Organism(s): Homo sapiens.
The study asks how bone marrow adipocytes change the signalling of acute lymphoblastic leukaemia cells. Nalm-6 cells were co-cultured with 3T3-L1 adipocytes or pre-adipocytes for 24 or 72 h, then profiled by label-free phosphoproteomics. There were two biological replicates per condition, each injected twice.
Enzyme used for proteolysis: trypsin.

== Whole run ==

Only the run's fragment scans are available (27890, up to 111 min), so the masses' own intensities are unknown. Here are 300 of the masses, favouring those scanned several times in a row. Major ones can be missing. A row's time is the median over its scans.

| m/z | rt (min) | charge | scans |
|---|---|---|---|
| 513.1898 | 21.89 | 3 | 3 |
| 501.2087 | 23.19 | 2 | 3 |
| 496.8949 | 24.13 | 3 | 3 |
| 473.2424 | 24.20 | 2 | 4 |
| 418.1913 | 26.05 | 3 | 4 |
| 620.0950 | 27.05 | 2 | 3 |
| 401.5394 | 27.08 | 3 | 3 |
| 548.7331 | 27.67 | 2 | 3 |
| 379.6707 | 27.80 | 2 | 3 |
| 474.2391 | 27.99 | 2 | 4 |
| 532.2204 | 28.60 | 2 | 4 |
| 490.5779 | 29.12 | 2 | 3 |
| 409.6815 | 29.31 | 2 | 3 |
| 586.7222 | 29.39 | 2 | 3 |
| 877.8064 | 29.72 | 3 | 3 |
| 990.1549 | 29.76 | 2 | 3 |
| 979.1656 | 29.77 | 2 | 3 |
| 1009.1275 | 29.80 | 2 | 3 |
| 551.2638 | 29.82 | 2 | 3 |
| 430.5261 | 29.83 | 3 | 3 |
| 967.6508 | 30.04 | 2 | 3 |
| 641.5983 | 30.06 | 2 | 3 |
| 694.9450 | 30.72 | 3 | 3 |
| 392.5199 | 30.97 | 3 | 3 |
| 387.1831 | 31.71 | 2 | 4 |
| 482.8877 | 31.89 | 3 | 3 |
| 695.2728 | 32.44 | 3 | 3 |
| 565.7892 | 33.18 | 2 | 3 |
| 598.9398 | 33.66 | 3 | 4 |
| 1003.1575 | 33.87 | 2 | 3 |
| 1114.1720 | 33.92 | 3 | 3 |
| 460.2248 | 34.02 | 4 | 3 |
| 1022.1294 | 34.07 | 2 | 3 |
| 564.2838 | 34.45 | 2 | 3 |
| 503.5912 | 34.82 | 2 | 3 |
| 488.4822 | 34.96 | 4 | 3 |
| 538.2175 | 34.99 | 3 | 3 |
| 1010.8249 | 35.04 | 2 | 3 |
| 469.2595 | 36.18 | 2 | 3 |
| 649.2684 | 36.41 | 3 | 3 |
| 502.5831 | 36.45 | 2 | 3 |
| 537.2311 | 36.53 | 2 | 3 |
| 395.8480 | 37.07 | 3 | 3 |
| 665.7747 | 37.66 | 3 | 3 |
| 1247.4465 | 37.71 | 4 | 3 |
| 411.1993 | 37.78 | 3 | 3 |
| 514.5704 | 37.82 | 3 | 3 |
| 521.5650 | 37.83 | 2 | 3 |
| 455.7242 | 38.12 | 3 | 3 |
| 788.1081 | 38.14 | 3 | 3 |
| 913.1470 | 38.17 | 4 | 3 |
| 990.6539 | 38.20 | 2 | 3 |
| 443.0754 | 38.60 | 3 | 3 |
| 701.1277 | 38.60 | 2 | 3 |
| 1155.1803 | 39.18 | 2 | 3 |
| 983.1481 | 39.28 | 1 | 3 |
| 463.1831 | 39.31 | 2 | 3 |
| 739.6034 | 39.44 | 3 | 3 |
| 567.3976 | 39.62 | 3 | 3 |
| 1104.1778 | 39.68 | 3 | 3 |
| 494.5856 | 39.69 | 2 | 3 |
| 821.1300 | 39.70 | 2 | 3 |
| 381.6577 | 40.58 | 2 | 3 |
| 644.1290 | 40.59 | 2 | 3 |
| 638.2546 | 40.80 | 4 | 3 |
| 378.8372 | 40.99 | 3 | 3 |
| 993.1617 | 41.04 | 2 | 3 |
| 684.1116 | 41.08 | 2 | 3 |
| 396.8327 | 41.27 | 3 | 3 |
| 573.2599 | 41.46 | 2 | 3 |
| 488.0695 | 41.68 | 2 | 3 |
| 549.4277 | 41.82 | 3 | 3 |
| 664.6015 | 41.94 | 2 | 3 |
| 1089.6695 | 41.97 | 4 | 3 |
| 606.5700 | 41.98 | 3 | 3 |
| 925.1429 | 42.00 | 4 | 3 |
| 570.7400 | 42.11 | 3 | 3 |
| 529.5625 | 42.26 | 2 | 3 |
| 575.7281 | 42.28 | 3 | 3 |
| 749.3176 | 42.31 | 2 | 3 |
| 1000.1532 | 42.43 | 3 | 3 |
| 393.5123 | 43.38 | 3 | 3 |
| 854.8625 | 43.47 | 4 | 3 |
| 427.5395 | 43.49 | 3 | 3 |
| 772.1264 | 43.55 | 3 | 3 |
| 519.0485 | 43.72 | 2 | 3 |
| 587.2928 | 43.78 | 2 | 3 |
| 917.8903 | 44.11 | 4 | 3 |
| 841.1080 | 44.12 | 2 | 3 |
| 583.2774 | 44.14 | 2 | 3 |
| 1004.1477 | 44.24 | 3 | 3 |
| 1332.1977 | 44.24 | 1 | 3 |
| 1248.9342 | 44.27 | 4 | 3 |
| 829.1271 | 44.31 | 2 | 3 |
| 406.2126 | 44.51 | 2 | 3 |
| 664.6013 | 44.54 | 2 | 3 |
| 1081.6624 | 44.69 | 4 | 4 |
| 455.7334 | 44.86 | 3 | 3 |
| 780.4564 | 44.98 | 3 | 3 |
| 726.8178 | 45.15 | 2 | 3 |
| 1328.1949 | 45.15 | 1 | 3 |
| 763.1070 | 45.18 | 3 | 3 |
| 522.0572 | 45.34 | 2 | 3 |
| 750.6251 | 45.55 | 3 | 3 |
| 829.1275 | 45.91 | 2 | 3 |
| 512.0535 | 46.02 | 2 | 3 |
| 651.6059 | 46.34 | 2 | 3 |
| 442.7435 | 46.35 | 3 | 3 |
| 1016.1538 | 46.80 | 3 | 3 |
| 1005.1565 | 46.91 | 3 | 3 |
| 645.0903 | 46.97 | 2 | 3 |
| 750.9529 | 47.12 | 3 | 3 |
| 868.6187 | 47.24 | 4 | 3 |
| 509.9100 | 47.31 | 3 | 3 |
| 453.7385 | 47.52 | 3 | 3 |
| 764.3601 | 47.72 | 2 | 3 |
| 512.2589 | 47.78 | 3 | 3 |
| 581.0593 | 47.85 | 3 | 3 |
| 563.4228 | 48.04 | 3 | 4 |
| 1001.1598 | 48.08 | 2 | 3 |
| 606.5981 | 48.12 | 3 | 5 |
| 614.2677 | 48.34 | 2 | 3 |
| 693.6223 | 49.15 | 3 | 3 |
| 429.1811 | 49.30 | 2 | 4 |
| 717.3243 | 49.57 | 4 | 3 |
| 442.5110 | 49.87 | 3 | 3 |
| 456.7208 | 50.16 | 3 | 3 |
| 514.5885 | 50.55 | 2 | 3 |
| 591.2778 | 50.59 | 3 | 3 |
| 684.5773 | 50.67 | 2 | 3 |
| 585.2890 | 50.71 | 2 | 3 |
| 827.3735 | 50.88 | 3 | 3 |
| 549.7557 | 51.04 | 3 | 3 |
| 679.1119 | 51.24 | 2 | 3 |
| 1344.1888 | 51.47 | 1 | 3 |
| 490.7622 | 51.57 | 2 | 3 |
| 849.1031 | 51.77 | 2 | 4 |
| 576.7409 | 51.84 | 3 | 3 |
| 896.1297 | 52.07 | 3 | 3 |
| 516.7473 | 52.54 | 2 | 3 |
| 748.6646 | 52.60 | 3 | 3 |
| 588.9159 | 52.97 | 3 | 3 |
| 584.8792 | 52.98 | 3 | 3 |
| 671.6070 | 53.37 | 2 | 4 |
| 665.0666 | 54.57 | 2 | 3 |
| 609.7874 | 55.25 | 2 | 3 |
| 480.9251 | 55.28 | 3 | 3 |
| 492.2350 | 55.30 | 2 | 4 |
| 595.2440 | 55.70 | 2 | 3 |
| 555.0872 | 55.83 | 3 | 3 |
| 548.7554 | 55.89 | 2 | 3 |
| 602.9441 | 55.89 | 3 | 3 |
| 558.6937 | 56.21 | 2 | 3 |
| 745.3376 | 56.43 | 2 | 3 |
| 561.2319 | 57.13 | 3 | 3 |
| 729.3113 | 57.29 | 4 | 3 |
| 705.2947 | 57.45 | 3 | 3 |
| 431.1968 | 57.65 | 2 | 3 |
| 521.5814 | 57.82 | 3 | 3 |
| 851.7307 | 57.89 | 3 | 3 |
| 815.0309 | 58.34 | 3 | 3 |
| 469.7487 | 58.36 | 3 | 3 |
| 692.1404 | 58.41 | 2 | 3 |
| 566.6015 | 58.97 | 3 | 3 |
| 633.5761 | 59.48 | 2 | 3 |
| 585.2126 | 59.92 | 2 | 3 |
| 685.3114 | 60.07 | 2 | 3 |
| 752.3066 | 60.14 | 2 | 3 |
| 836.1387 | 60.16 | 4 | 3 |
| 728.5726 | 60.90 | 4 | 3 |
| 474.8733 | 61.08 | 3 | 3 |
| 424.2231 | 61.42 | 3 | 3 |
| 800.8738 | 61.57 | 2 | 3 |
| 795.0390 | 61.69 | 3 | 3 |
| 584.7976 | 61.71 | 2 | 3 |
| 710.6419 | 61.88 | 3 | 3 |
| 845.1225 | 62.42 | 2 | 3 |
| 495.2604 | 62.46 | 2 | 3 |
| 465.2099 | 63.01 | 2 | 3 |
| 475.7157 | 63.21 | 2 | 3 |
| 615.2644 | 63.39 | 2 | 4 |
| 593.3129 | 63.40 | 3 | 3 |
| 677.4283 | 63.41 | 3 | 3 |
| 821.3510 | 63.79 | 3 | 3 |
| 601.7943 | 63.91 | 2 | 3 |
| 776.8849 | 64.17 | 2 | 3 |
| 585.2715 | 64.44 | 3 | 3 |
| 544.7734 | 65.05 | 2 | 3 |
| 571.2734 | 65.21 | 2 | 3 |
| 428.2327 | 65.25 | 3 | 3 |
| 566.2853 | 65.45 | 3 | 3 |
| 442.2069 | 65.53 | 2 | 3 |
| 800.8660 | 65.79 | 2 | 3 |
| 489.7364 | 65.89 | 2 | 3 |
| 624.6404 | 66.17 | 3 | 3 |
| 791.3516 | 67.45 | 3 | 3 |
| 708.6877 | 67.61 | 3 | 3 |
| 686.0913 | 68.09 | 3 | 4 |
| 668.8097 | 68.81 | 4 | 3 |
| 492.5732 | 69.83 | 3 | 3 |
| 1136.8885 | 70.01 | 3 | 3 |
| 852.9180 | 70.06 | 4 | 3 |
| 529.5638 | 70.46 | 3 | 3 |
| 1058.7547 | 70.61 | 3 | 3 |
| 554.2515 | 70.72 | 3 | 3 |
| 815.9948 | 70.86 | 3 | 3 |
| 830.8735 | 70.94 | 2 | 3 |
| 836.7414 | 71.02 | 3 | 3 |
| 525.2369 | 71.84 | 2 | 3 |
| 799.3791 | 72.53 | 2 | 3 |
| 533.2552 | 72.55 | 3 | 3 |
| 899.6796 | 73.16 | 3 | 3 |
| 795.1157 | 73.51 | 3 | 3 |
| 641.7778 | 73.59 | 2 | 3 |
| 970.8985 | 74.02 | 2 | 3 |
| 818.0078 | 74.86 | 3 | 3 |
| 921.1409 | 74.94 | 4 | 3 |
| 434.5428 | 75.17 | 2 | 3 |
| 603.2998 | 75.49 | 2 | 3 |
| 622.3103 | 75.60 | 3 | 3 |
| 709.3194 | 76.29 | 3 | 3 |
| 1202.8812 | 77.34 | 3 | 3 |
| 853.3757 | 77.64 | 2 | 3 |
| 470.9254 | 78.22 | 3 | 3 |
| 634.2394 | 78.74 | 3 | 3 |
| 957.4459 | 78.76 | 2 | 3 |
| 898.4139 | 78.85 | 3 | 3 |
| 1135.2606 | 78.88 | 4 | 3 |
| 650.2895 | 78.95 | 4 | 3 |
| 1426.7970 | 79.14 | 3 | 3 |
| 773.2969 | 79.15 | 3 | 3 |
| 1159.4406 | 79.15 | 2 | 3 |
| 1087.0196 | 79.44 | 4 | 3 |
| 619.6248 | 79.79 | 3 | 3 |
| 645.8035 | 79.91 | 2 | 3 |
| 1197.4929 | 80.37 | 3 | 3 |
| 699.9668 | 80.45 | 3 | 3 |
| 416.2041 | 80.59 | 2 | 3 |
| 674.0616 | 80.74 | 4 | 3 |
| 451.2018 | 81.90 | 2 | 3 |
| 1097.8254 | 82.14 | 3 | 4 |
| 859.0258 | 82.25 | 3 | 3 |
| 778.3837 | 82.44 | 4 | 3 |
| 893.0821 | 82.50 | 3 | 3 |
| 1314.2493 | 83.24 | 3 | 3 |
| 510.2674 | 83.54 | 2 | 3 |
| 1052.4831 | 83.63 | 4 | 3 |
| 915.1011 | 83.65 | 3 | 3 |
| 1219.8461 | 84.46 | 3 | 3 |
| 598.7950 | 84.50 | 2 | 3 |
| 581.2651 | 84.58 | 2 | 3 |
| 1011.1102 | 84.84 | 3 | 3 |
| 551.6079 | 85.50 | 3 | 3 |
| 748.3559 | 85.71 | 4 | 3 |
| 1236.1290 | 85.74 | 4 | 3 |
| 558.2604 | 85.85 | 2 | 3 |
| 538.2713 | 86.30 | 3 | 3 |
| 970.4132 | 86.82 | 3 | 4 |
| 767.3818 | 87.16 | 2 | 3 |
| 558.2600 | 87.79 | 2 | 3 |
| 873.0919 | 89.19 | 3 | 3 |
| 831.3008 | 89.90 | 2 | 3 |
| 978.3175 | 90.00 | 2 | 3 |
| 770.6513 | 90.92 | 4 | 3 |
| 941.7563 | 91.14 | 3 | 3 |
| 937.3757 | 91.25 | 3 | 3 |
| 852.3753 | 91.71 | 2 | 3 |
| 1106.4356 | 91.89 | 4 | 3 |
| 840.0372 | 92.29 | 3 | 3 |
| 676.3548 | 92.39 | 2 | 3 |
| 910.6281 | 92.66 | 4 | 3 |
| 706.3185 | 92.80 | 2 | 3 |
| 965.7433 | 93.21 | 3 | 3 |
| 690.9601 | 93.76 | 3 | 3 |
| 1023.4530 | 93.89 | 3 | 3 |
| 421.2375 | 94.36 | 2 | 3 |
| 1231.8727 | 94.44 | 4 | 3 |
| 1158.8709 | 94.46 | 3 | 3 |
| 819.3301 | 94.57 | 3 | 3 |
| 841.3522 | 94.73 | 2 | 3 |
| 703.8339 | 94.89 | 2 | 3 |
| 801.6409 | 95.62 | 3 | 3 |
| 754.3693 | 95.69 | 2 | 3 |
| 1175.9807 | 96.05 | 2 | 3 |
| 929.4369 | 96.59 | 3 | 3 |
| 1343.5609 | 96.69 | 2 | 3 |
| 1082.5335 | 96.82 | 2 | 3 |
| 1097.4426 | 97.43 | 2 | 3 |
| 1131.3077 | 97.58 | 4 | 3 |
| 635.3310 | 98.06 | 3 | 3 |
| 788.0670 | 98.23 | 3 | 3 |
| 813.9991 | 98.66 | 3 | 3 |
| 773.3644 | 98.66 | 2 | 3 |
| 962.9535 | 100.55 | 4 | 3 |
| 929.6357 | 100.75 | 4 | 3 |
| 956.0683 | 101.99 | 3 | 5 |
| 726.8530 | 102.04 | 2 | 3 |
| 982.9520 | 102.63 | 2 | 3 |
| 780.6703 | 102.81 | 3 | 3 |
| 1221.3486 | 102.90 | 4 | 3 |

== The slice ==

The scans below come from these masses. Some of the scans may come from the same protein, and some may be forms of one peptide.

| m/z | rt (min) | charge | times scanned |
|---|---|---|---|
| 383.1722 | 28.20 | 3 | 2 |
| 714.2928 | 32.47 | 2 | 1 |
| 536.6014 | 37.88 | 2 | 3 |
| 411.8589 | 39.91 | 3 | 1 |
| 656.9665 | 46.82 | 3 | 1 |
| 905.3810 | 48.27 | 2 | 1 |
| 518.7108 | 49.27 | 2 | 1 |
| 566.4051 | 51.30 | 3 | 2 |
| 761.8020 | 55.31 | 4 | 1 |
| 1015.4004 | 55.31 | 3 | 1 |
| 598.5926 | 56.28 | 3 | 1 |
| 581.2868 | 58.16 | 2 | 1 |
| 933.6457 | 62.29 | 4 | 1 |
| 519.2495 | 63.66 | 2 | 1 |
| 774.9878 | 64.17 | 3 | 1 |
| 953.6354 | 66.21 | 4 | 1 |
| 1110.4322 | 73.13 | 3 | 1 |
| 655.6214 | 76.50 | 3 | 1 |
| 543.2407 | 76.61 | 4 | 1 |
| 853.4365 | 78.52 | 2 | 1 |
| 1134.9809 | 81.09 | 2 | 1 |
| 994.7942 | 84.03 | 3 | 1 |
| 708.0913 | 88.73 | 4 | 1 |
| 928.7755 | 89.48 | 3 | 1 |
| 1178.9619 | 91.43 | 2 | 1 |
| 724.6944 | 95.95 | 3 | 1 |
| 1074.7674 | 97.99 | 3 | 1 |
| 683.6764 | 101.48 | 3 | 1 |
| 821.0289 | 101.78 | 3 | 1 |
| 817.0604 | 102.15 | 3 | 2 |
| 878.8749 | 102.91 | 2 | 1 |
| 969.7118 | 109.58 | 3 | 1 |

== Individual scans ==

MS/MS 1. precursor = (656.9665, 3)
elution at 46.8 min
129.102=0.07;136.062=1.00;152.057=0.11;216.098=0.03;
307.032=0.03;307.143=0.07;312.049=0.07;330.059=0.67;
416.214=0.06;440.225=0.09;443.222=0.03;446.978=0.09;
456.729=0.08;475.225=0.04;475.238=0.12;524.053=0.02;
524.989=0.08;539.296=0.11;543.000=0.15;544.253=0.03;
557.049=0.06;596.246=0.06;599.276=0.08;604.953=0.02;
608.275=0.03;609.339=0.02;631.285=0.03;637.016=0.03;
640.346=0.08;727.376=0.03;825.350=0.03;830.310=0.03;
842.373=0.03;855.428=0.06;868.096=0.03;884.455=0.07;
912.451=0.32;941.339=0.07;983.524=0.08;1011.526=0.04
Peptide matches:
* RGPEVTSQGVQTSS(ph)PAC(cam)K - 0.85
* RGPEVTSQGVQTS(ph)SPAC(cam)K - 0.10
Interpreted peaks, assuming the first:
| m/z | ion |
|---|---|
| 307.143 | y2 |
| 475.238 | y4 |
| 830.310 | y7 |
| 440.225 | b4 |
| 539.296 | b5 |
| 640.346 | b6 |
| 727.376 | b7 |
| 855.428 | b8 |
| 912.451 | b9 |
| 456.729 | b9(2+) |
| 1011.526 | b10 |
| 129.102 | y1-18 |
| 544.253 | y5-98 |
| 631.285 | y6-98 |
| 941.339 | y8-17 |
| 884.455 | a9 |
| 983.524 | a10 |
| 416.214 | int VTSQ |

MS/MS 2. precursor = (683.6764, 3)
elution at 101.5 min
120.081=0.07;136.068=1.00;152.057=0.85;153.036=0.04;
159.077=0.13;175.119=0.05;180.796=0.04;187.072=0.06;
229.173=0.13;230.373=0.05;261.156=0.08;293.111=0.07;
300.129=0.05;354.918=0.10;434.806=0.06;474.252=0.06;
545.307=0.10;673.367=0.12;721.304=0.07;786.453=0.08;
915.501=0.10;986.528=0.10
Peptide matches:
* DAYEELLTQAEIQGNINK - 0.90
Interpreted peaks:
| m/z | ion |
|---|---|
| 261.156 | y2 |
| 545.307 | y5 |
| 673.367 | y6 |
| 786.453 | y7 |
| 915.501 | y8 |
| 986.528 | y9 |
| 187.072 | b2 |
| 721.304 | b6 |
| 159.077 | a2 |
| 300.129 | int QGN |

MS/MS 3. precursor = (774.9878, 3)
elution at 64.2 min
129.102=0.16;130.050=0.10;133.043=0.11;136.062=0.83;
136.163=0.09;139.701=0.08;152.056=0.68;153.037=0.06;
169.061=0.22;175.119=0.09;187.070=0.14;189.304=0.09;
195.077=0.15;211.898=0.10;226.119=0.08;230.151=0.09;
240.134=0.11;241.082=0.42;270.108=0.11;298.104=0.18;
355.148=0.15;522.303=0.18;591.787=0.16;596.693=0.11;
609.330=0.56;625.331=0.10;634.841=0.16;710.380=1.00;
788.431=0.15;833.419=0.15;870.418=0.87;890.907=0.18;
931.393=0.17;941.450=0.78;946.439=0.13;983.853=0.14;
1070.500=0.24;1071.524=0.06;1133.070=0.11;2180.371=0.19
Peptide matches:
* EGEEPTKGNS(ph)GSEAC(cam)TSSFLR - 0.40
* EGEEPT(ph)KGNSGSEAC(cam)TSSFLR - 0.35
* EGEEPTKGNSGS(ph)EAC(cam)TSSFLR - 0.15
Interpreted peaks, assuming the first:
| m/z | ion |
|---|---|
| 175.119 | y1 |
| 522.303 | y4 |
| 609.330 | y5 |
| 710.380 | y6 |
| 870.418 | y7 |
| 941.450 | y8 |
| 1070.500 | y9 |
| 187.070 | b2 |
| 890.907 | y17-98(2+) |
| 931.393 | y17-17(2+) |
| 169.061 | b2-18 |
| 298.104 | b3-18 |
| 230.151 | int TK |
| 133.043 | immonium C(cam) |

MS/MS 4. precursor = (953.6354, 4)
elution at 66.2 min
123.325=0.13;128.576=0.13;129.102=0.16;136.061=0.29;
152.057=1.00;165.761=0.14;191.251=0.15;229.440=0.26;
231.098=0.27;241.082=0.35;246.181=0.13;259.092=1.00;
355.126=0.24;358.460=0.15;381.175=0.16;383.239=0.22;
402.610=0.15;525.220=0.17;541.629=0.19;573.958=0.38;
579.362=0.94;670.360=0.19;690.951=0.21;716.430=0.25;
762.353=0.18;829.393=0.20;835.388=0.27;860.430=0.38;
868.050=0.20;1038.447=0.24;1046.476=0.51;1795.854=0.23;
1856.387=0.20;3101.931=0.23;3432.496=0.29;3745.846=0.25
Peptide matches:
* EELNGAMEHTNSNES(ph)DSS(ph)PGRS(ph)PMQAVHPVHVK - 0.15
* EELNGAMEHTNS(ph)NESDSS(ph)PGRS(ph)PMQAVHPVHVK - 0.15
* EELNGAMEHT(ph)NSNESDSS(ph)PGRS(ph)PMQAVHPVHVK - 0.10
* EELNGAMEHTNSNESDS(ph)S(ph)PGRS(ph)PMQAVHPVHVK - 0.05
Interpreted peaks, assuming the first:
| m/z | ion |
|---|---|
| 246.181 | y2 |
| 383.239 | y3 |
| 579.362 | y5 |
| 716.430 | y6 |
| 860.430 | y15(2+) |
| 573.958 | y15(3+) |
| 259.092 | b2 |
| 129.102 | y1-18 |
| 241.082 | b2-18 |
| 231.098 | a2 |

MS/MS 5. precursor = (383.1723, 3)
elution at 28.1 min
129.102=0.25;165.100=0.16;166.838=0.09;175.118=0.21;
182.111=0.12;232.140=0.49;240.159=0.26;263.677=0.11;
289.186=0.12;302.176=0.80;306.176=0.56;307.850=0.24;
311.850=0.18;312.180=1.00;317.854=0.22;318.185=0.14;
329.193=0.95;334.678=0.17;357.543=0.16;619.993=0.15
Peptide matches:
* KRSS(ph)LS(ph)PGR - 0.50
* KRS(ph)SLS(ph)PGR - 0.40
Interpreted peaks, assuming the first:
| m/z | ion |
|---|---|
| 175.118 | y1 |
| 232.140 | y2 |
| 329.193 | y3 |
| 165.100 | y3(2+) |

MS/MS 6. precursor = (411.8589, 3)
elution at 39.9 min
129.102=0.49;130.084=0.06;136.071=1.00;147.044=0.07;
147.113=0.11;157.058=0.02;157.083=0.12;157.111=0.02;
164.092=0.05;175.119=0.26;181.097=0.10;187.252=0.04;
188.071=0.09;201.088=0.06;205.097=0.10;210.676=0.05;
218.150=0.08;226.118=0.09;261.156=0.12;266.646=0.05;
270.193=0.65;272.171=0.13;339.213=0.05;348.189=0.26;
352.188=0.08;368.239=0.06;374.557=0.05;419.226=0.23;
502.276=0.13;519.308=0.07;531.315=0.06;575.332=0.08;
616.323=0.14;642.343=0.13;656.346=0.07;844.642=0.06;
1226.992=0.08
Peptide matches:
* RLS(ph)YNTASNK - 0.98
Interpreted peaks:
| m/z | ion |
|---|---|
| 147.113 | y1 |
| 261.156 | y2 |
| 348.189 | y3 |
| 419.226 | y4 |
| 270.193 | b2 |
| 129.102 | y1-18 |
| 339.213 | b3-98 |
| 502.276 | b4-98 |
| 616.323 | b5-98 |

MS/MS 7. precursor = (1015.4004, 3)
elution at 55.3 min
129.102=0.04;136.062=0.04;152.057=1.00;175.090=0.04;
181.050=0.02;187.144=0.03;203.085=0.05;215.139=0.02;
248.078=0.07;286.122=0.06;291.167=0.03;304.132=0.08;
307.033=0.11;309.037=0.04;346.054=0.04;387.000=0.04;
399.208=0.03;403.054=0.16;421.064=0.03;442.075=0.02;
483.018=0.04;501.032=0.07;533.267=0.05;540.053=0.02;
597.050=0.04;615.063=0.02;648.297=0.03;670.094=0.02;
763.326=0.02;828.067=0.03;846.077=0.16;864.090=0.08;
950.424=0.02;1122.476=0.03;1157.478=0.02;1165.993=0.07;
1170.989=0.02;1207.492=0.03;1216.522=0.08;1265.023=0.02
Peptide matches:
* MATLTSGGEKPNKDLES(ph)C(cam)S(ph)DDDNQGSK - 0.20
* MATLTS(ph)GGEKPNKDLES(ph)C(cam)SDDDNQGSK - 0.10
* MATLTS(ph)GGEKPNKDLESC(cam)S(ph)DDDNQGSK - 0.10
* MATLT(ph)SGGEKPNKDLES(ph)C(cam)SDDDNQGSK - 0.10
Interpreted peaks, assuming the first:
| m/z | ion |
|---|---|
| 291.167 | y3 |
| 533.267 | y5 |
| 648.297 | y6 |
| 763.326 | y7 |
| 203.085 | b2 |
| 304.132 | b3 |
| 129.102 | y1-18 |
| 286.122 | b3-18 |
| 399.208 | b4-18 |
| 1207.492 | b22-98(2+) |
| 175.090 | a2 |

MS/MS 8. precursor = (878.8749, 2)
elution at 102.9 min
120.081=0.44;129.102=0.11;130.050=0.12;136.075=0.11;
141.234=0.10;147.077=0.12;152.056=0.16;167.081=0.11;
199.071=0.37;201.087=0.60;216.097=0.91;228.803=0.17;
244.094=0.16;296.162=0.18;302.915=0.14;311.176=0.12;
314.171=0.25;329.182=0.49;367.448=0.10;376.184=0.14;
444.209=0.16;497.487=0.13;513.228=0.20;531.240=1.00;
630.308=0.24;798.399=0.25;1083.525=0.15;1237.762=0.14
Peptide matches:
* EALFDGGGGGPAVSDLS(ph)Q - 0.98
Interpreted peaks:
| m/z | ion |
|---|---|
| 147.077 | y1 |
| 201.087 | b2 |
| 314.171 | b3 |
| 130.050 | y1-17 |
| 216.097 | y2-98 |
| 329.182 | y3-98 |
| 444.209 | y4-98 |
| 531.240 | y5-98 |
| 630.308 | y6-98 |
| 798.399 | y8-98 |
| 1083.525 | y13-98 |
| 296.162 | b3-18 |
| 376.184 | int LFD |
| 120.081 | immonium F |

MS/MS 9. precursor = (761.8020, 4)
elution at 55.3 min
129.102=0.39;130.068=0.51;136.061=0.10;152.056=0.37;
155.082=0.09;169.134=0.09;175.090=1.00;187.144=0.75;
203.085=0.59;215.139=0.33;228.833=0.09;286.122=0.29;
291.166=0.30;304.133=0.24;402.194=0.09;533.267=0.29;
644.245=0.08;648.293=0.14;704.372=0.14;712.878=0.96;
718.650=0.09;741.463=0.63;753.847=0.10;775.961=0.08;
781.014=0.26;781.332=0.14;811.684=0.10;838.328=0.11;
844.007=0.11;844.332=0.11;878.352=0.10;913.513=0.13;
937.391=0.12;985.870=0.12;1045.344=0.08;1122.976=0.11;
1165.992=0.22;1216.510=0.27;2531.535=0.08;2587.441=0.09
Peptide matches:
* MATLTSGGEKPNKDLES(ph)C(cam)S(ph)DDDNQGSK - 0.65
* MATLTS(ph)GGEKPNKDLESC(cam)S(ph)DDDNQGSK - 0.10
* MATLT(ph)SGGEKPNKDLESC(cam)S(ph)DDDNQGSK - 0.05
Interpreted peaks, assuming the first:
| m/z | ion |
|---|---|
| 291.166 | y3 |
| 533.267 | y5 |
| 648.293 | y6 |
| 878.352 | y8 |
| 1045.344 | y9 |
| 775.961 | y19(3+) |
| 203.085 | b2 |
| 304.133 | b3 |
| 129.102 | y1-18 |
| 402.194 | y4-17 |
| 985.870 | y17-98(2+) |
| 286.122 | b3-18 |
| 175.090 | a2 |

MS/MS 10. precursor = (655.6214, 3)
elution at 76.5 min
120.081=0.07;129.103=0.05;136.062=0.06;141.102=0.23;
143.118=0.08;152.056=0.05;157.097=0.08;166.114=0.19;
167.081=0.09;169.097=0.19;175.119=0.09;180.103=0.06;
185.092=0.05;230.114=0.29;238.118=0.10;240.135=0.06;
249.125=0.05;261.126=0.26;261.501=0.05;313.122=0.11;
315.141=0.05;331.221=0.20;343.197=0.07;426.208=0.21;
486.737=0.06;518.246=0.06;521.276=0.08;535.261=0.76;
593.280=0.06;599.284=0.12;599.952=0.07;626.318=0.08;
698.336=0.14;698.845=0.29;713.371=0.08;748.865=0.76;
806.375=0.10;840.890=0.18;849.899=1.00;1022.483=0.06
Peptide matches:
* APSDTGSLS(ph)PPWDQDRR - 0.95
Interpreted peaks:
| m/z | ion |
|---|---|
| 175.119 | y1 |
| 331.221 | y2 |
| 166.114 | y2(2+) |
| 486.737 | y7(2+) |
| 535.261 | y8(2+) |
| 169.097 | b2 |
| 626.318 | y10-98(2+) |
| 698.336 | y12-98(2+) |
| 748.865 | y13-98(2+) |
| 806.375 | y14-98(2+) |
| 849.899 | y15-98(2+) |
| 238.118 | b3-18 |
| 141.102 | a2 |
| 157.097 | int PS-28 |
| 167.081 | int PS-18 |
| 185.092 | int PS |

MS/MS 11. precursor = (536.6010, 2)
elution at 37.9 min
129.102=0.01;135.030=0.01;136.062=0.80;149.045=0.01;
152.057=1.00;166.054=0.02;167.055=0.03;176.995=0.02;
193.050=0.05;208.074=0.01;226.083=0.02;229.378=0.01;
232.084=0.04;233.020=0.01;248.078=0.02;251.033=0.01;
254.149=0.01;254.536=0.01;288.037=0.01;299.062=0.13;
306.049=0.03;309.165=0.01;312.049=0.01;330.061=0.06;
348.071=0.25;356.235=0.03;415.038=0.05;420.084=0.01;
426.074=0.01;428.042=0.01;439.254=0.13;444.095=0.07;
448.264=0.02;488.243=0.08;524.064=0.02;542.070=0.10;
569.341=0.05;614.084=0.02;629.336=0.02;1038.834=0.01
Peptide matches: unidentified

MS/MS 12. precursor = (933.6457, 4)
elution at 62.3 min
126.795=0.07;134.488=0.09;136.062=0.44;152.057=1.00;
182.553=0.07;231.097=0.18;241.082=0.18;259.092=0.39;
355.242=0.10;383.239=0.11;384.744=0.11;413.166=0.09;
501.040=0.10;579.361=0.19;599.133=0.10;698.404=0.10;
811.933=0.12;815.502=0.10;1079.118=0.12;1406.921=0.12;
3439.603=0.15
Peptide matches:
* EELNGAMEHTNSNESDSS(ph)PGRS(ph)PMQAVHPVHVK - 0.15
* EELNGAMEHTNSNES(ph)DSSPGRS(ph)PMQAVHPVHVK - 0.05
* EELNGAMEHTNS(ph)NESDSSPGRS(ph)PMQAVHPVHVK - 0.05
* EELNGAMEHTNSNESDS(ph)SPGRS(ph)PMQAVHPVHVK - 0.05
Interpreted peaks, assuming the first:
| m/z | ion |
|---|---|
| 383.239 | y3 |
| 579.361 | y5 |
| 815.502 | y7 |
| 259.092 | b2 |
| 241.082 | b2-18 |
| 231.097 | a2 |

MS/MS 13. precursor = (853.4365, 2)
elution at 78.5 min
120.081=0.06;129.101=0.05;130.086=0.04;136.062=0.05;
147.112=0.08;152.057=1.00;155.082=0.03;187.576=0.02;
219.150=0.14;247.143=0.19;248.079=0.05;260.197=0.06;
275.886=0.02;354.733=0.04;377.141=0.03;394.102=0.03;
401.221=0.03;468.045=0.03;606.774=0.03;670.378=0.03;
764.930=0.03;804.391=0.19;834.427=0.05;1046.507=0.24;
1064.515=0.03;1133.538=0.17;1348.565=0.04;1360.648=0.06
Peptide matches:
* VFVGGLSPDTSEEQIK - 0.90
Interpreted peaks:
| m/z | ion |
|---|---|
| 147.112 | y1 |
| 260.197 | y2 |
| 834.427 | y7 |
| 1046.507 | y9 |
| 1133.538 | y10 |
| 1360.648 | y13 |
| 247.143 | b2 |
| 129.101 | y1-18 |
| 130.086 | y1-17 |
| 219.150 | a2 |
| 120.081 | immonium F |

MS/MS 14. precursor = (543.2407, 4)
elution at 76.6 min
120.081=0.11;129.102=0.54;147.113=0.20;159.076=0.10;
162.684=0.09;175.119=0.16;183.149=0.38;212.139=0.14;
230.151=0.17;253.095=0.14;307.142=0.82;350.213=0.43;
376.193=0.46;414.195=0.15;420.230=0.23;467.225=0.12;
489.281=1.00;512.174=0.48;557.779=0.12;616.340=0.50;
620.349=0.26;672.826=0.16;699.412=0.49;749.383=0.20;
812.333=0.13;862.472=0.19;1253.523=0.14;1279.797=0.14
Peptide matches:
* KTS(ph)DANETEDHLESLIC(cam)K - 0.85
* KT(ph)SDANETEDHLESLIC(cam)K - 0.10
Interpreted peaks, assuming the first:
| m/z | ion |
|---|---|
| 147.113 | y1 |
| 307.142 | y2 |
| 420.230 | y3 |
| 620.349 | y5 |
| 749.383 | y6 |
| 862.472 | y7 |
| 557.779 | y9(2+) |
| 672.826 | y11(2+) |
| 230.151 | b2 |
| 512.174 | b4 |
| 129.102 | y1-18 |
| 212.139 | b2-18 |
| 414.195 | b4-98 |
| 467.225 | int HLES |

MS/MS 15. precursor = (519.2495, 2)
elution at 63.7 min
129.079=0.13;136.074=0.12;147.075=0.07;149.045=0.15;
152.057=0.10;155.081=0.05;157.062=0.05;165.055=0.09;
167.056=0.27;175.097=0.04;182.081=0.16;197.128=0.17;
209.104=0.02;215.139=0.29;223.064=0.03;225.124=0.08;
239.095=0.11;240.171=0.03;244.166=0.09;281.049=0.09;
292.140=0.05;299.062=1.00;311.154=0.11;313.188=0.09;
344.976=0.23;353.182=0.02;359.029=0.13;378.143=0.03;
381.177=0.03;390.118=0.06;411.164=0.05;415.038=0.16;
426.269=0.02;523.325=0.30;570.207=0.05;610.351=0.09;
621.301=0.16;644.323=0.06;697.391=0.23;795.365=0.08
Peptide matches:
* ELSSPIS(ph)PK - 0.99
Interpreted peaks:
| m/z | ion |
|---|---|
| 244.166 | y2 |
| 411.164 | y3 |
| 621.301 | y5 |
| 311.154 | y5(2+) |
| 795.365 | y7 |
| 313.188 | y3-98 |
| 426.269 | y4-98 |
| 523.325 | y5-98 |
| 610.351 | y6-98 |
| 697.391 | y7-98 |
| 225.124 | b2-18 |
| 215.139 | a2 |
| 378.143 | int PIS(ph) |

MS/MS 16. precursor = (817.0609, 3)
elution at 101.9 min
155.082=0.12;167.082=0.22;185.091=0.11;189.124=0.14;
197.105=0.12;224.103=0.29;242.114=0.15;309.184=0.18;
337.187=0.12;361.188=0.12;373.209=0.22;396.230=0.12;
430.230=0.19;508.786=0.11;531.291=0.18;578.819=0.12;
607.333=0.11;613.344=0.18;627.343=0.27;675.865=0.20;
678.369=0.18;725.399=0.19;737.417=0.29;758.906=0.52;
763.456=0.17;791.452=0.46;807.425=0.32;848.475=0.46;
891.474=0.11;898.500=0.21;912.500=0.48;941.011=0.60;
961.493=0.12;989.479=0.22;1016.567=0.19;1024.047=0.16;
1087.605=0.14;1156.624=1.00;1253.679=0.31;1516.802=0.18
Peptide matches: none found

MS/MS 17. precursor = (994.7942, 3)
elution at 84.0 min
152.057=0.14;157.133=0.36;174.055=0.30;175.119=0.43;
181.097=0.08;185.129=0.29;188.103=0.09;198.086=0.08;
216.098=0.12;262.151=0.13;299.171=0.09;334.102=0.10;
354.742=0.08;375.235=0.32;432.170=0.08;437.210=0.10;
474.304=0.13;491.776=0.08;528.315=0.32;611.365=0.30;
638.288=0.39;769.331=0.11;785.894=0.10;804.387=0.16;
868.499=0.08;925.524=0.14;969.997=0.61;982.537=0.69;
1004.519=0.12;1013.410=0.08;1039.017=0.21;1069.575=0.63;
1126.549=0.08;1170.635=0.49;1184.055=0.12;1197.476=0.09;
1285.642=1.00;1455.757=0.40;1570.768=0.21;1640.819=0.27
Peptide matches:
* ALNTTDSSSS(ph)PSLADGIDTSGGGSIHVISR - 0.75
* ALNTTDSS(ph)SSPSLADGIDTSGGGSIHVISR - 0.05
* ALNTTDSSS(ph)SPSLADGIDTSGGGSIHVISR - 0.05
* ALNTTDS(ph)SSSPSLADGIDTSGGGSIHVISR - 0.05
Interpreted peaks, assuming the first:
| m/z | ion |
|---|---|
| 175.119 | y1 |
| 262.151 | y2 |
| 375.235 | y3 |
| 474.304 | y4 |
| 611.365 | y5 |
| 868.499 | y8 |
| 925.524 | y9 |
| 982.537 | y10 |
| 491.776 | y10(2+) |
| 1069.575 | y11 |
| 1285.642 | y13 |
| 1455.757 | y15 |
| 1570.768 | y16 |
| 785.894 | y16(2+) |
| 969.997 | y20(2+) |
| 1184.055 | y24(2+) |
| 185.129 | b2 |
| 299.171 | b3 |
| 1004.519 | y21-98(2+) |
| 157.133 | a2 |
| 188.103 | int NT-28 |
| 198.086 | int NT-18 |
| 216.098 | int NT |
| 432.170 | int NTTD |

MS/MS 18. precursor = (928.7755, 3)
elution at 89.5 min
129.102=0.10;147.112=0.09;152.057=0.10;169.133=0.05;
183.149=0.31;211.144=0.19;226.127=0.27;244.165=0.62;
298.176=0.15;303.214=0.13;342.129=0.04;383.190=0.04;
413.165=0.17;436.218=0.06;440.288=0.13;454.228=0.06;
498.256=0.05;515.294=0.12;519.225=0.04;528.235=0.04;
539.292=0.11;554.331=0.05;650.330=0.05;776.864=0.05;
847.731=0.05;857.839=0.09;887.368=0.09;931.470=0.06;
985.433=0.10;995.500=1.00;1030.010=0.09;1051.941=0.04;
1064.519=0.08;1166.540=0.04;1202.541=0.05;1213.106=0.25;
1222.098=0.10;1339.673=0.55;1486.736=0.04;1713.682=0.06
Peptide matches:
* GSVPLSSS(ph)PPATHFPDETEITNPVPK - 0.85
Interpreted peaks:
| m/z | ion |
|---|---|
| 147.112 | y1 |
| 244.165 | y2 |
| 440.288 | y4 |
| 554.331 | y5 |
| 1339.673 | y12 |
| 1486.736 | y13 |
| 995.500 | y18(2+) |
| 847.731 | y23(3+) |
| 129.102 | y1-18 |
| 1030.010 | y19-98(2+) |
| 1222.098 | b24-98(2+) |
| 183.149 | int PL-28 |
| 211.144 | int PL |
| 298.176 | int PLS |
| 342.129 | int PDE |

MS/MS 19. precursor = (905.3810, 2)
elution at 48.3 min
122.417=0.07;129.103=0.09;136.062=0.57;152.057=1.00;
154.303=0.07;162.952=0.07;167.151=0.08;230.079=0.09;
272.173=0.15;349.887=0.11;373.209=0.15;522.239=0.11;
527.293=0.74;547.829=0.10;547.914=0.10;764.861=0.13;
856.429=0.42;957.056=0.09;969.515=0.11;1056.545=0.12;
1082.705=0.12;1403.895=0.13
Peptide matches:
* NS(ph)PNNM(ox)SLSNQPGTPR - 0.90
Interpreted peaks:
| m/z | ion |
|---|---|
| 272.173 | y2 |
| 527.293 | y5 |
| 856.429 | y8 |
| 969.515 | y9 |
| 1056.545 | y10 |
| 764.861 | y14(2+) |

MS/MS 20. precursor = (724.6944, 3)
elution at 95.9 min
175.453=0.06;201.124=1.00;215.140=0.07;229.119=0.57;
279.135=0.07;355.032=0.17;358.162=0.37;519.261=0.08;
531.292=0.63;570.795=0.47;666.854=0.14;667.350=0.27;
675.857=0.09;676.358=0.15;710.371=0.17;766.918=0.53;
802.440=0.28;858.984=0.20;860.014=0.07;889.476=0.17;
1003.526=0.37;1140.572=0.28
Peptide matches:
* DLELALS(ph)PIHNSSALPTTGR - 0.99
Interpreted peaks:
| m/z | ion |
|---|---|
| 531.292 | y5 |
| 802.440 | y8 |
| 889.476 | y9 |
| 1003.526 | y10 |
| 1140.572 | y11 |
| 570.795 | y11(2+) |
| 675.857 | y13(2+) |
| 229.119 | b2 |
| 358.162 | b3 |
| 666.854 | y13-18(2+) |
| 667.350 | y13-17(2+) |
| 710.371 | y14-98(2+) |
| 766.918 | y15-98(2+) |
| 858.984 | y17-98(2+) |
| 201.124 | a2 |
| 676.358 | y13(2+) iso1 |

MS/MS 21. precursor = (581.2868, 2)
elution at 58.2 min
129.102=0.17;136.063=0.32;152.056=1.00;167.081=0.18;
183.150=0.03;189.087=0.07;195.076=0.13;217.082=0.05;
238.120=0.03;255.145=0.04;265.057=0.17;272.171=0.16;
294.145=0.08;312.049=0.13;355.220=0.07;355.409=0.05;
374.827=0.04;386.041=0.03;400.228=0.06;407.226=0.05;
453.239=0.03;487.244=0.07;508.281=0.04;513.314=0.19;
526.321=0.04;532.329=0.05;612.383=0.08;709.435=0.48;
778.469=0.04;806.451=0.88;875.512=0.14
Peptide matches:
* STPS(ph)PVLQPR - 0.99
Interpreted peaks:
| m/z | ion |
|---|---|
| 272.171 | y2 |
| 400.228 | y3 |
| 513.314 | y4 |
| 612.383 | y5 |
| 709.435 | y6 |
| 355.220 | y6(2+) |
| 487.244 | y8(2+) |
| 189.087 | b2 |
| 255.145 | y2-17 |
| 875.512 | y8-98 |

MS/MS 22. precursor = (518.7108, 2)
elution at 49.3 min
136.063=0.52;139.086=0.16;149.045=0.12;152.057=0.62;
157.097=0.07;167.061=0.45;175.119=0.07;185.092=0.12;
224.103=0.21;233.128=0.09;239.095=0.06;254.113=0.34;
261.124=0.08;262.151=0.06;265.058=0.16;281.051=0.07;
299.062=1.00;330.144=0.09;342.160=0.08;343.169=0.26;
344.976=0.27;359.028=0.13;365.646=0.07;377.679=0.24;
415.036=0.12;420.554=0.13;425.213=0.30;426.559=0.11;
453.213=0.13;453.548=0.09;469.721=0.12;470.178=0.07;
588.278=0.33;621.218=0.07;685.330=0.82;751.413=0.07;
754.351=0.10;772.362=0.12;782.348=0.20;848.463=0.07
Peptide matches:
* SPS(ph)PYYSR - 0.60
* S(ph)PSPYYSR - 0.40
Interpreted peaks, assuming the first:
| m/z | ion |
|---|---|
| 175.119 | y1 |
| 262.151 | y2 |
| 425.213 | y3 |
| 588.278 | y4 |
| 685.330 | y5 |
| 343.169 | y5(2+) |
| 185.092 | b2 |
| 754.351 | y6-98 |
| 377.679 | y6-98(2+) |
| 254.113 | b3-98 |
| 157.097 | a2 |
| 469.721 | parent-98(2+) |

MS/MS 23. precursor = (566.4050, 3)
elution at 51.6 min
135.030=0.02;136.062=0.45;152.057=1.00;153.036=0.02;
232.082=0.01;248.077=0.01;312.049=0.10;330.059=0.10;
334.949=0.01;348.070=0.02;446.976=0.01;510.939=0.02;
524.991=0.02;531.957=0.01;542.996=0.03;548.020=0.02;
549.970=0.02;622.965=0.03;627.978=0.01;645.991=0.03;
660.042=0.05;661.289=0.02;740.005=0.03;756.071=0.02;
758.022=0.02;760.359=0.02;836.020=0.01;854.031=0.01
Peptide matches: none found

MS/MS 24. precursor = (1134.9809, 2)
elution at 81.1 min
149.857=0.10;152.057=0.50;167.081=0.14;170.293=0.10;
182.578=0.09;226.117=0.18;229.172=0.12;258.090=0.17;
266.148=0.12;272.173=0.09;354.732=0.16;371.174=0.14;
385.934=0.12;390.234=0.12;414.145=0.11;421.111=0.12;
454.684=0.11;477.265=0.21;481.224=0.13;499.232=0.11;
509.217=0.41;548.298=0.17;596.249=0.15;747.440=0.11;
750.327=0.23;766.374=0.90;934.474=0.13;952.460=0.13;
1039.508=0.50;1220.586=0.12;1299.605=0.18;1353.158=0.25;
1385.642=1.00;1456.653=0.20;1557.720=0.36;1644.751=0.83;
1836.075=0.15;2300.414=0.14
Peptide matches:
* SS(ph)PC(cam)LSTASQMSSVSMASGSVK - 0.70
* S(ph)SPC(cam)LSTASQMSSVSMASGSVK - 0.25
Interpreted peaks, assuming the first:
| m/z | ion |
|---|---|
| 390.234 | y4 |
| 477.265 | y5 |
| 548.298 | y6 |
| 766.374 | y8 |
| 952.460 | y10 |
| 1039.508 | y11 |
| 1385.642 | y14 |
| 1456.653 | y15 |
| 1557.720 | y16 |
| 1644.751 | y17 |
| 934.474 | y10-18 |
| 414.145 | b4-98 |
| 258.090 | int PC(cam) |
| 371.174 | int PC(cam)L |

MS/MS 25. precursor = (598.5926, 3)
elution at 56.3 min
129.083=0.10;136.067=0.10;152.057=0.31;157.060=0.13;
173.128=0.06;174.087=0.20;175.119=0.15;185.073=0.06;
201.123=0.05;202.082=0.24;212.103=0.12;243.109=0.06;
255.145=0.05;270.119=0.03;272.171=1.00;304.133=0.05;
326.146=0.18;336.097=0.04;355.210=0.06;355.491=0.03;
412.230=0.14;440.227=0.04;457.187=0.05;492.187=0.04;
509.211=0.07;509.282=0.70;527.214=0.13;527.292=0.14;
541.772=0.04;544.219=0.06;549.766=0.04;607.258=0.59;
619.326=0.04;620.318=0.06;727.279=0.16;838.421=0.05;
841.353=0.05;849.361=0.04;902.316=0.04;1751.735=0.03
Peptide matches:
* NSPNNMSLSNQPGT(ph)PR - 0.99
Interpreted peaks:
| m/z | ion |
|---|---|
| 175.119 | y1 |
| 272.171 | y2 |
| 607.258 | y5 |
| 304.133 | y5(2+) |
| 849.361 | y7 |
| 202.082 | b2 |
| 527.214 | b5 |
| 255.145 | y2-17 |
| 355.210 | y3-98 |
| 412.230 | y4-98 |
| 509.282 | y5-98 |
| 838.421 | y8-98 |
| 509.211 | b5-18 |
| 727.279 | b7-18 |
| 841.353 | b8-17 |
| 174.087 | a2 |
| 173.128 | int SL-28 |
| 201.123 | int SL |
| 212.103 | int PN |
| 243.109 | int NQ |
| 326.146 | int PNN |
| 336.097 | int PGT(ph) |
| 457.187 | int PNNM |
| 544.219 | int PNNMS |

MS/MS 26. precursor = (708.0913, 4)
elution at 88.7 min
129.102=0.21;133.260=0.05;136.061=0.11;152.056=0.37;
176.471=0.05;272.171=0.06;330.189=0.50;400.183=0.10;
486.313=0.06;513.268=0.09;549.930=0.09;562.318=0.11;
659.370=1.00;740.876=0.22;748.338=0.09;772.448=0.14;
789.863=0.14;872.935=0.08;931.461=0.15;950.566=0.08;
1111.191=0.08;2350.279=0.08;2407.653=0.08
Peptide matches:
* KDLS(ph)LGLDDSRTNT(ph)PQGVLPSSQLK - 0.25
* KDLSLGLDDS(ph)RTNT(ph)PQGVLPSSQLK - 0.20
* KDLSLGLDDSRT(ph)NT(ph)PQGVLPSSQLK - 0.05
Interpreted peaks, assuming the first:
| m/z | ion |
|---|---|
| 562.318 | y5 |
| 659.370 | y6 |
| 330.189 | y6(2+) |
| 772.448 | y7 |
| 748.338 | b13(2+) |
| 129.102 | y1-18 |
| 789.863 | b14-98(2+) |
| 400.183 | int PSSQ |
| 513.268 | int PSSQL |

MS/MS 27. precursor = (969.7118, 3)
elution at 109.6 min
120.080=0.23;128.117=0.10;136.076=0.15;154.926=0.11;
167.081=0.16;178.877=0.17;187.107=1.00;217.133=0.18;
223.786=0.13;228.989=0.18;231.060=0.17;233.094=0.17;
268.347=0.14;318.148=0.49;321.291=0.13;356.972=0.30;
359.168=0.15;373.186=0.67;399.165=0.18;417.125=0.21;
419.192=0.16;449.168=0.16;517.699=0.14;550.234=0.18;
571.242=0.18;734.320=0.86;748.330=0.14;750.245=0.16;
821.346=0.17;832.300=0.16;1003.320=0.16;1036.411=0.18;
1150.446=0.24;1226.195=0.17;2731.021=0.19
Peptide matches:
* DDGEMGGNFLNPFQSESYSPSMTMS(ph)V - 0.90
Interpreted peaks:
| m/z | ion |
|---|---|
| 832.300 | y7 |
| 231.060 | b2 |
| 417.125 | b4 |
| 1036.411 | b10 |
| 1150.446 | b11 |
| 187.107 | y2-98 |
| 318.148 | y3-98 |
| 419.192 | y4-98 |
| 550.234 | y5-98 |
| 734.320 | y7-98 |
| 821.346 | y8-98 |
| 233.094 | int MT |
| 373.186 | int PFQ |
| 120.080 | immonium F |
| 136.076 | immonium Y |

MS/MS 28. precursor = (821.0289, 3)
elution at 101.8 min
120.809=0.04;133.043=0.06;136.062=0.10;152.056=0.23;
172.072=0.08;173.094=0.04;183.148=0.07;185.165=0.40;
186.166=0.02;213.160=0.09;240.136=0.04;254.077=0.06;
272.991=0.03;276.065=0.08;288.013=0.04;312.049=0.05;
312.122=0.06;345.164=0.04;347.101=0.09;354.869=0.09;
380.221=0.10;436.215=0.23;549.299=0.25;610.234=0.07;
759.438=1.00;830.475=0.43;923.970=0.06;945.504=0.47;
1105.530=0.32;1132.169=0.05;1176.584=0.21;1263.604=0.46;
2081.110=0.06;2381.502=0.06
Peptide matches:
* DS(ph)SLTC(cam)LAGNVSAC(cam)DAPILSSSR - 0.35
* DSS(ph)LTC(cam)LAGNVSAC(cam)DAPILSSSR - 0.35
* DSSLT(ph)C(cam)LAGNVSAC(cam)DAPILSSSR - 0.20
Interpreted peaks, assuming the first:
| m/z | ion |
|---|---|
| 436.215 | y4 |
| 549.299 | y5 |
| 759.438 | y7 |
| 380.221 | y7(2+) |
| 830.475 | y8 |
| 945.504 | y9 |
| 1105.530 | y10 |
| 1176.584 | y11 |
| 1263.604 | y12 |
| 172.072 | int GN |
| 276.065 | int C(cam)D |
| 347.101 | int AC(cam)D |
| 133.043 | immonium C(cam) |

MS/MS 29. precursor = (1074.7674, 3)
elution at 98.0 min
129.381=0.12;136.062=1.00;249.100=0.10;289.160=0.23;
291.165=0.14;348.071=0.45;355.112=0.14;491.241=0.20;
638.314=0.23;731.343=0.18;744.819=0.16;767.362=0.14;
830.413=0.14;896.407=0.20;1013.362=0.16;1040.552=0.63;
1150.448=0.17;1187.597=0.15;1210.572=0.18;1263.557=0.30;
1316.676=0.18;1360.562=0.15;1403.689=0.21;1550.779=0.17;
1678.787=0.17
Peptide matches:
* QHPPADSS(ph)VTMEDMNEYSNIEEFAEGSK - 0.20
* QHPPADS(ph)SVTMEDMNEYSNIEEFAEGSK - 0.20
* QHPPADSSVT(ph)MEDMNEYSNIEEFAEGSK - 0.10
* QHPPADSSVTMEDMNEY(ph)SNIEEFAEGSK - 0.05
Interpreted peaks, assuming the first:
| m/z | ion |
|---|---|
| 291.165 | y3 |
| 491.241 | y5 |
| 638.314 | y6 |
| 767.362 | y7 |
| 896.407 | y8 |
| 1210.572 | y11 |
| 249.100 | b2-17 |

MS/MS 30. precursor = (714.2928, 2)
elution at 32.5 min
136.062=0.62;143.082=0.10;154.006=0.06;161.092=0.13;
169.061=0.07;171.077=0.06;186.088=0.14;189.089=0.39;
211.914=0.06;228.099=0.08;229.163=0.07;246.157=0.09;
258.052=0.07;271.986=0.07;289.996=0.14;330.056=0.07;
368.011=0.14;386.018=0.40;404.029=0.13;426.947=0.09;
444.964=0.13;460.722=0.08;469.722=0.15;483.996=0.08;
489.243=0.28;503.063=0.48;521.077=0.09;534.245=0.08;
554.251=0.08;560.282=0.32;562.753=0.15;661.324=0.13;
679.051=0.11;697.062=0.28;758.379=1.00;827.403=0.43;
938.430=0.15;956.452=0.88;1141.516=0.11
Peptide matches:
* STGQES(ph)PTAENAR - 0.99
Interpreted peaks:
| m/z | ion |
|---|---|
| 246.157 | y2 |
| 489.243 | y4 |
| 560.282 | y5 |
| 661.324 | y6 |
| 758.379 | y7 |
| 189.089 | b2 |
| 827.403 | y8-98 |
| 956.452 | y9-98 |
| 1141.516 | y11-98 |
| 171.077 | b2-18 |
| 228.099 | b3-18 |
| 161.092 | a2 |
| 186.088 | int GQ |

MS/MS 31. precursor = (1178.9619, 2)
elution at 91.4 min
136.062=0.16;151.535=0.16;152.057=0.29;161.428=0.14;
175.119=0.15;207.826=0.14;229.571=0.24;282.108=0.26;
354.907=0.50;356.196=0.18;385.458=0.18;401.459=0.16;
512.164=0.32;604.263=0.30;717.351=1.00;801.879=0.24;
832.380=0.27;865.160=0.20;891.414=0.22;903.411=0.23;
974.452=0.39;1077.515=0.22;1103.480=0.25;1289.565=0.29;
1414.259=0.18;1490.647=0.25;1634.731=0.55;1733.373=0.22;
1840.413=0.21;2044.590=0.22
Peptide matches:
* S(ph)PDDDLGSSNWEAADLGNEER - 0.85
* SPDDDLGS(ph)SNWEAADLGNEER - 0.10
Interpreted peaks, assuming the first:
| m/z | ion |
|---|---|
| 175.119 | y1 |
| 604.263 | y5 |
| 717.351 | y6 |
| 832.380 | y7 |
| 903.411 | y8 |
| 974.452 | y9 |
| 1103.480 | y10 |
| 1289.565 | y11 |
| 1490.647 | y13 |
| 1634.731 | y15 |
| 282.108 | b3-98 |
| 512.164 | b5-98 |

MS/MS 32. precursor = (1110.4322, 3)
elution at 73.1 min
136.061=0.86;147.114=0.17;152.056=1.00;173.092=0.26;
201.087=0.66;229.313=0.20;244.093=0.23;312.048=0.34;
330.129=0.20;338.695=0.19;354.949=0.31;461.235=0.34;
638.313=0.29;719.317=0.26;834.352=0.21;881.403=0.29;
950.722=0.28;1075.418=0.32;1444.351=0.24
Peptide matches:
* AEEPPSQLDQDTQVQDMDEGS(ph)DDEEEGQK - 0.80
Interpreted peaks:
| m/z | ion |
|---|---|
| 147.114 | y1 |
| 461.235 | y4 |
| 719.317 | y6 |
| 834.352 | y7 |
| 201.087 | b2 |
| 330.129 | b3 |
| 1075.418 | y10-98 |
| 173.092 | a2 |
| 638.313 | int PPSQLD |

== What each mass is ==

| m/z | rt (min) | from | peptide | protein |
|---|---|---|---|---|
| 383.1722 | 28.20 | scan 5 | KRSS(ph)LS(ph)PGR (site uncertain) | DDX23 |
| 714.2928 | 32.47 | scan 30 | STGQES(ph)PTAENAR | LAS1L |
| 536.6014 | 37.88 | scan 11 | no label | - |
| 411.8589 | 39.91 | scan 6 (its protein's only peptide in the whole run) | RLS(ph)YNTASNK | RPL34 (rests on one peptide) |
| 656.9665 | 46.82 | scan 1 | RGPEVTSQGVQTSS(ph)PAC(cam)K (site uncertain) | ATXN2 |
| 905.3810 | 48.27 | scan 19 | NS(ph)PNNM(ox)SLSNQPGTPR | SSBP2 |
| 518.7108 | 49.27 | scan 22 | SPS(ph)PYYSR (site uncertain) | TRA2A (or a close relative) |
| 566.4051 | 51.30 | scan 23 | no label | - |
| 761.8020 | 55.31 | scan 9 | MATLTSGGEKPNKDLES(ph)C(cam)S(ph)DDDNQGSK (site uncertain) | GPATCH4 |
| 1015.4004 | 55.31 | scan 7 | MATLTSGGEKPNKDLES(ph)C(cam)S(ph)DDDNQGSK (only a guess) | GPATCH4, if the peptide is right |
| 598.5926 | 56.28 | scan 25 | NSPNNMSLSNQPGT(ph)PR | SSBP2 |
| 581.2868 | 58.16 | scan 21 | STPS(ph)PVLQPR | DOT1L |
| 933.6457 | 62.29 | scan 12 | EELNGAMEHTNSNESDSS(ph)PGRS(ph)PMQAVHPVHVK (only a guess) | FOXP1, if the peptide is right |
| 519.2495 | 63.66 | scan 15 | ELSSPIS(ph)PK | MAP1A |
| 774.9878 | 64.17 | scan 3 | EGEEPTKGNS(ph)GSEAC(cam)TSSFLR (site uncertain) | ZNF106 |
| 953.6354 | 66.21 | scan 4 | EELNGAMEHTNSNES(ph)DSS(ph)PGRS(ph)PMQAVHPVHVK (only a guess) | FOXP1, if the peptide is right |
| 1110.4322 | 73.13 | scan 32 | AEEPPSQLDQDTQVQDMDEGS(ph)DDEEEGQK (uncertain) | SF3A1, if the peptide is right |
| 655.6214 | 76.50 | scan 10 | APSDTGSLS(ph)PPWDQDRR | MIA2 |
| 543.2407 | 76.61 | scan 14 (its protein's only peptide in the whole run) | KTS(ph)DANETEDHLESLIC(cam)K (site uncertain) | NCBP1 (rests on one peptide) |
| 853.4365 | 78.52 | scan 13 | VFVGGLSPDTSEEQIK | HNRNPDL |
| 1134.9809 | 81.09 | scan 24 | SS(ph)PC(cam)LSTASQMSSVSMASGSVK (site uncertain) | CAMSAP1 |
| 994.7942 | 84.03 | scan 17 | ALNTTDSSSS(ph)PSLADGIDTSGGGSIHVISR (site uncertain) | NR2C2 |
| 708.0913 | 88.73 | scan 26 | KDLS(ph)LGLDDSRTNT(ph)PQGVLPSSQLK (only a guess) | CDK13, if the peptide is right |
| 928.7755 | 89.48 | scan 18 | GSVPLSSS(ph)PPATHFPDETEITNPVPK | TOP2A |
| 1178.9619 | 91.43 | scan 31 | S(ph)PDDDLGSSNWEAADLGNEER (site uncertain) | SMAP |
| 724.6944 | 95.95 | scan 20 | DLELALS(ph)PIHNSSALPTTGR | MASTL |
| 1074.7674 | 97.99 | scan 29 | QHPPADSS(ph)VTMEDMNEYSNIEEFAEGSK (only a guess) | HNRNPDL, if the peptide is right |
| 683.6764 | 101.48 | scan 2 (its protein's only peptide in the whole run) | DAYEELLTQAEIQGNINK | IQGAP2 (rests on one peptide) |
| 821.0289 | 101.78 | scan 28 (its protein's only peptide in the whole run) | DS(ph)SLTC(cam)LAGNVSAC(cam)DAPILSSSR (site uncertain) | IL7R (rests on one peptide) |
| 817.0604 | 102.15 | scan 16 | no label | - |
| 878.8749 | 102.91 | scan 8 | EALFDGGGGGPAVSDLS(ph)Q | CRAMP1 |
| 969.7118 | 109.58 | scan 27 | DDGEMGGNFLNPFQSESYSPSMTMS(ph)V | SSBP2 |

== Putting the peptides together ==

- Scans 19, 25 and 27: 2 peptides of Single-stranded DNA-binding protein 2 (SSBP2, P81877). These scans cover residues 320-361 of its 361 residues.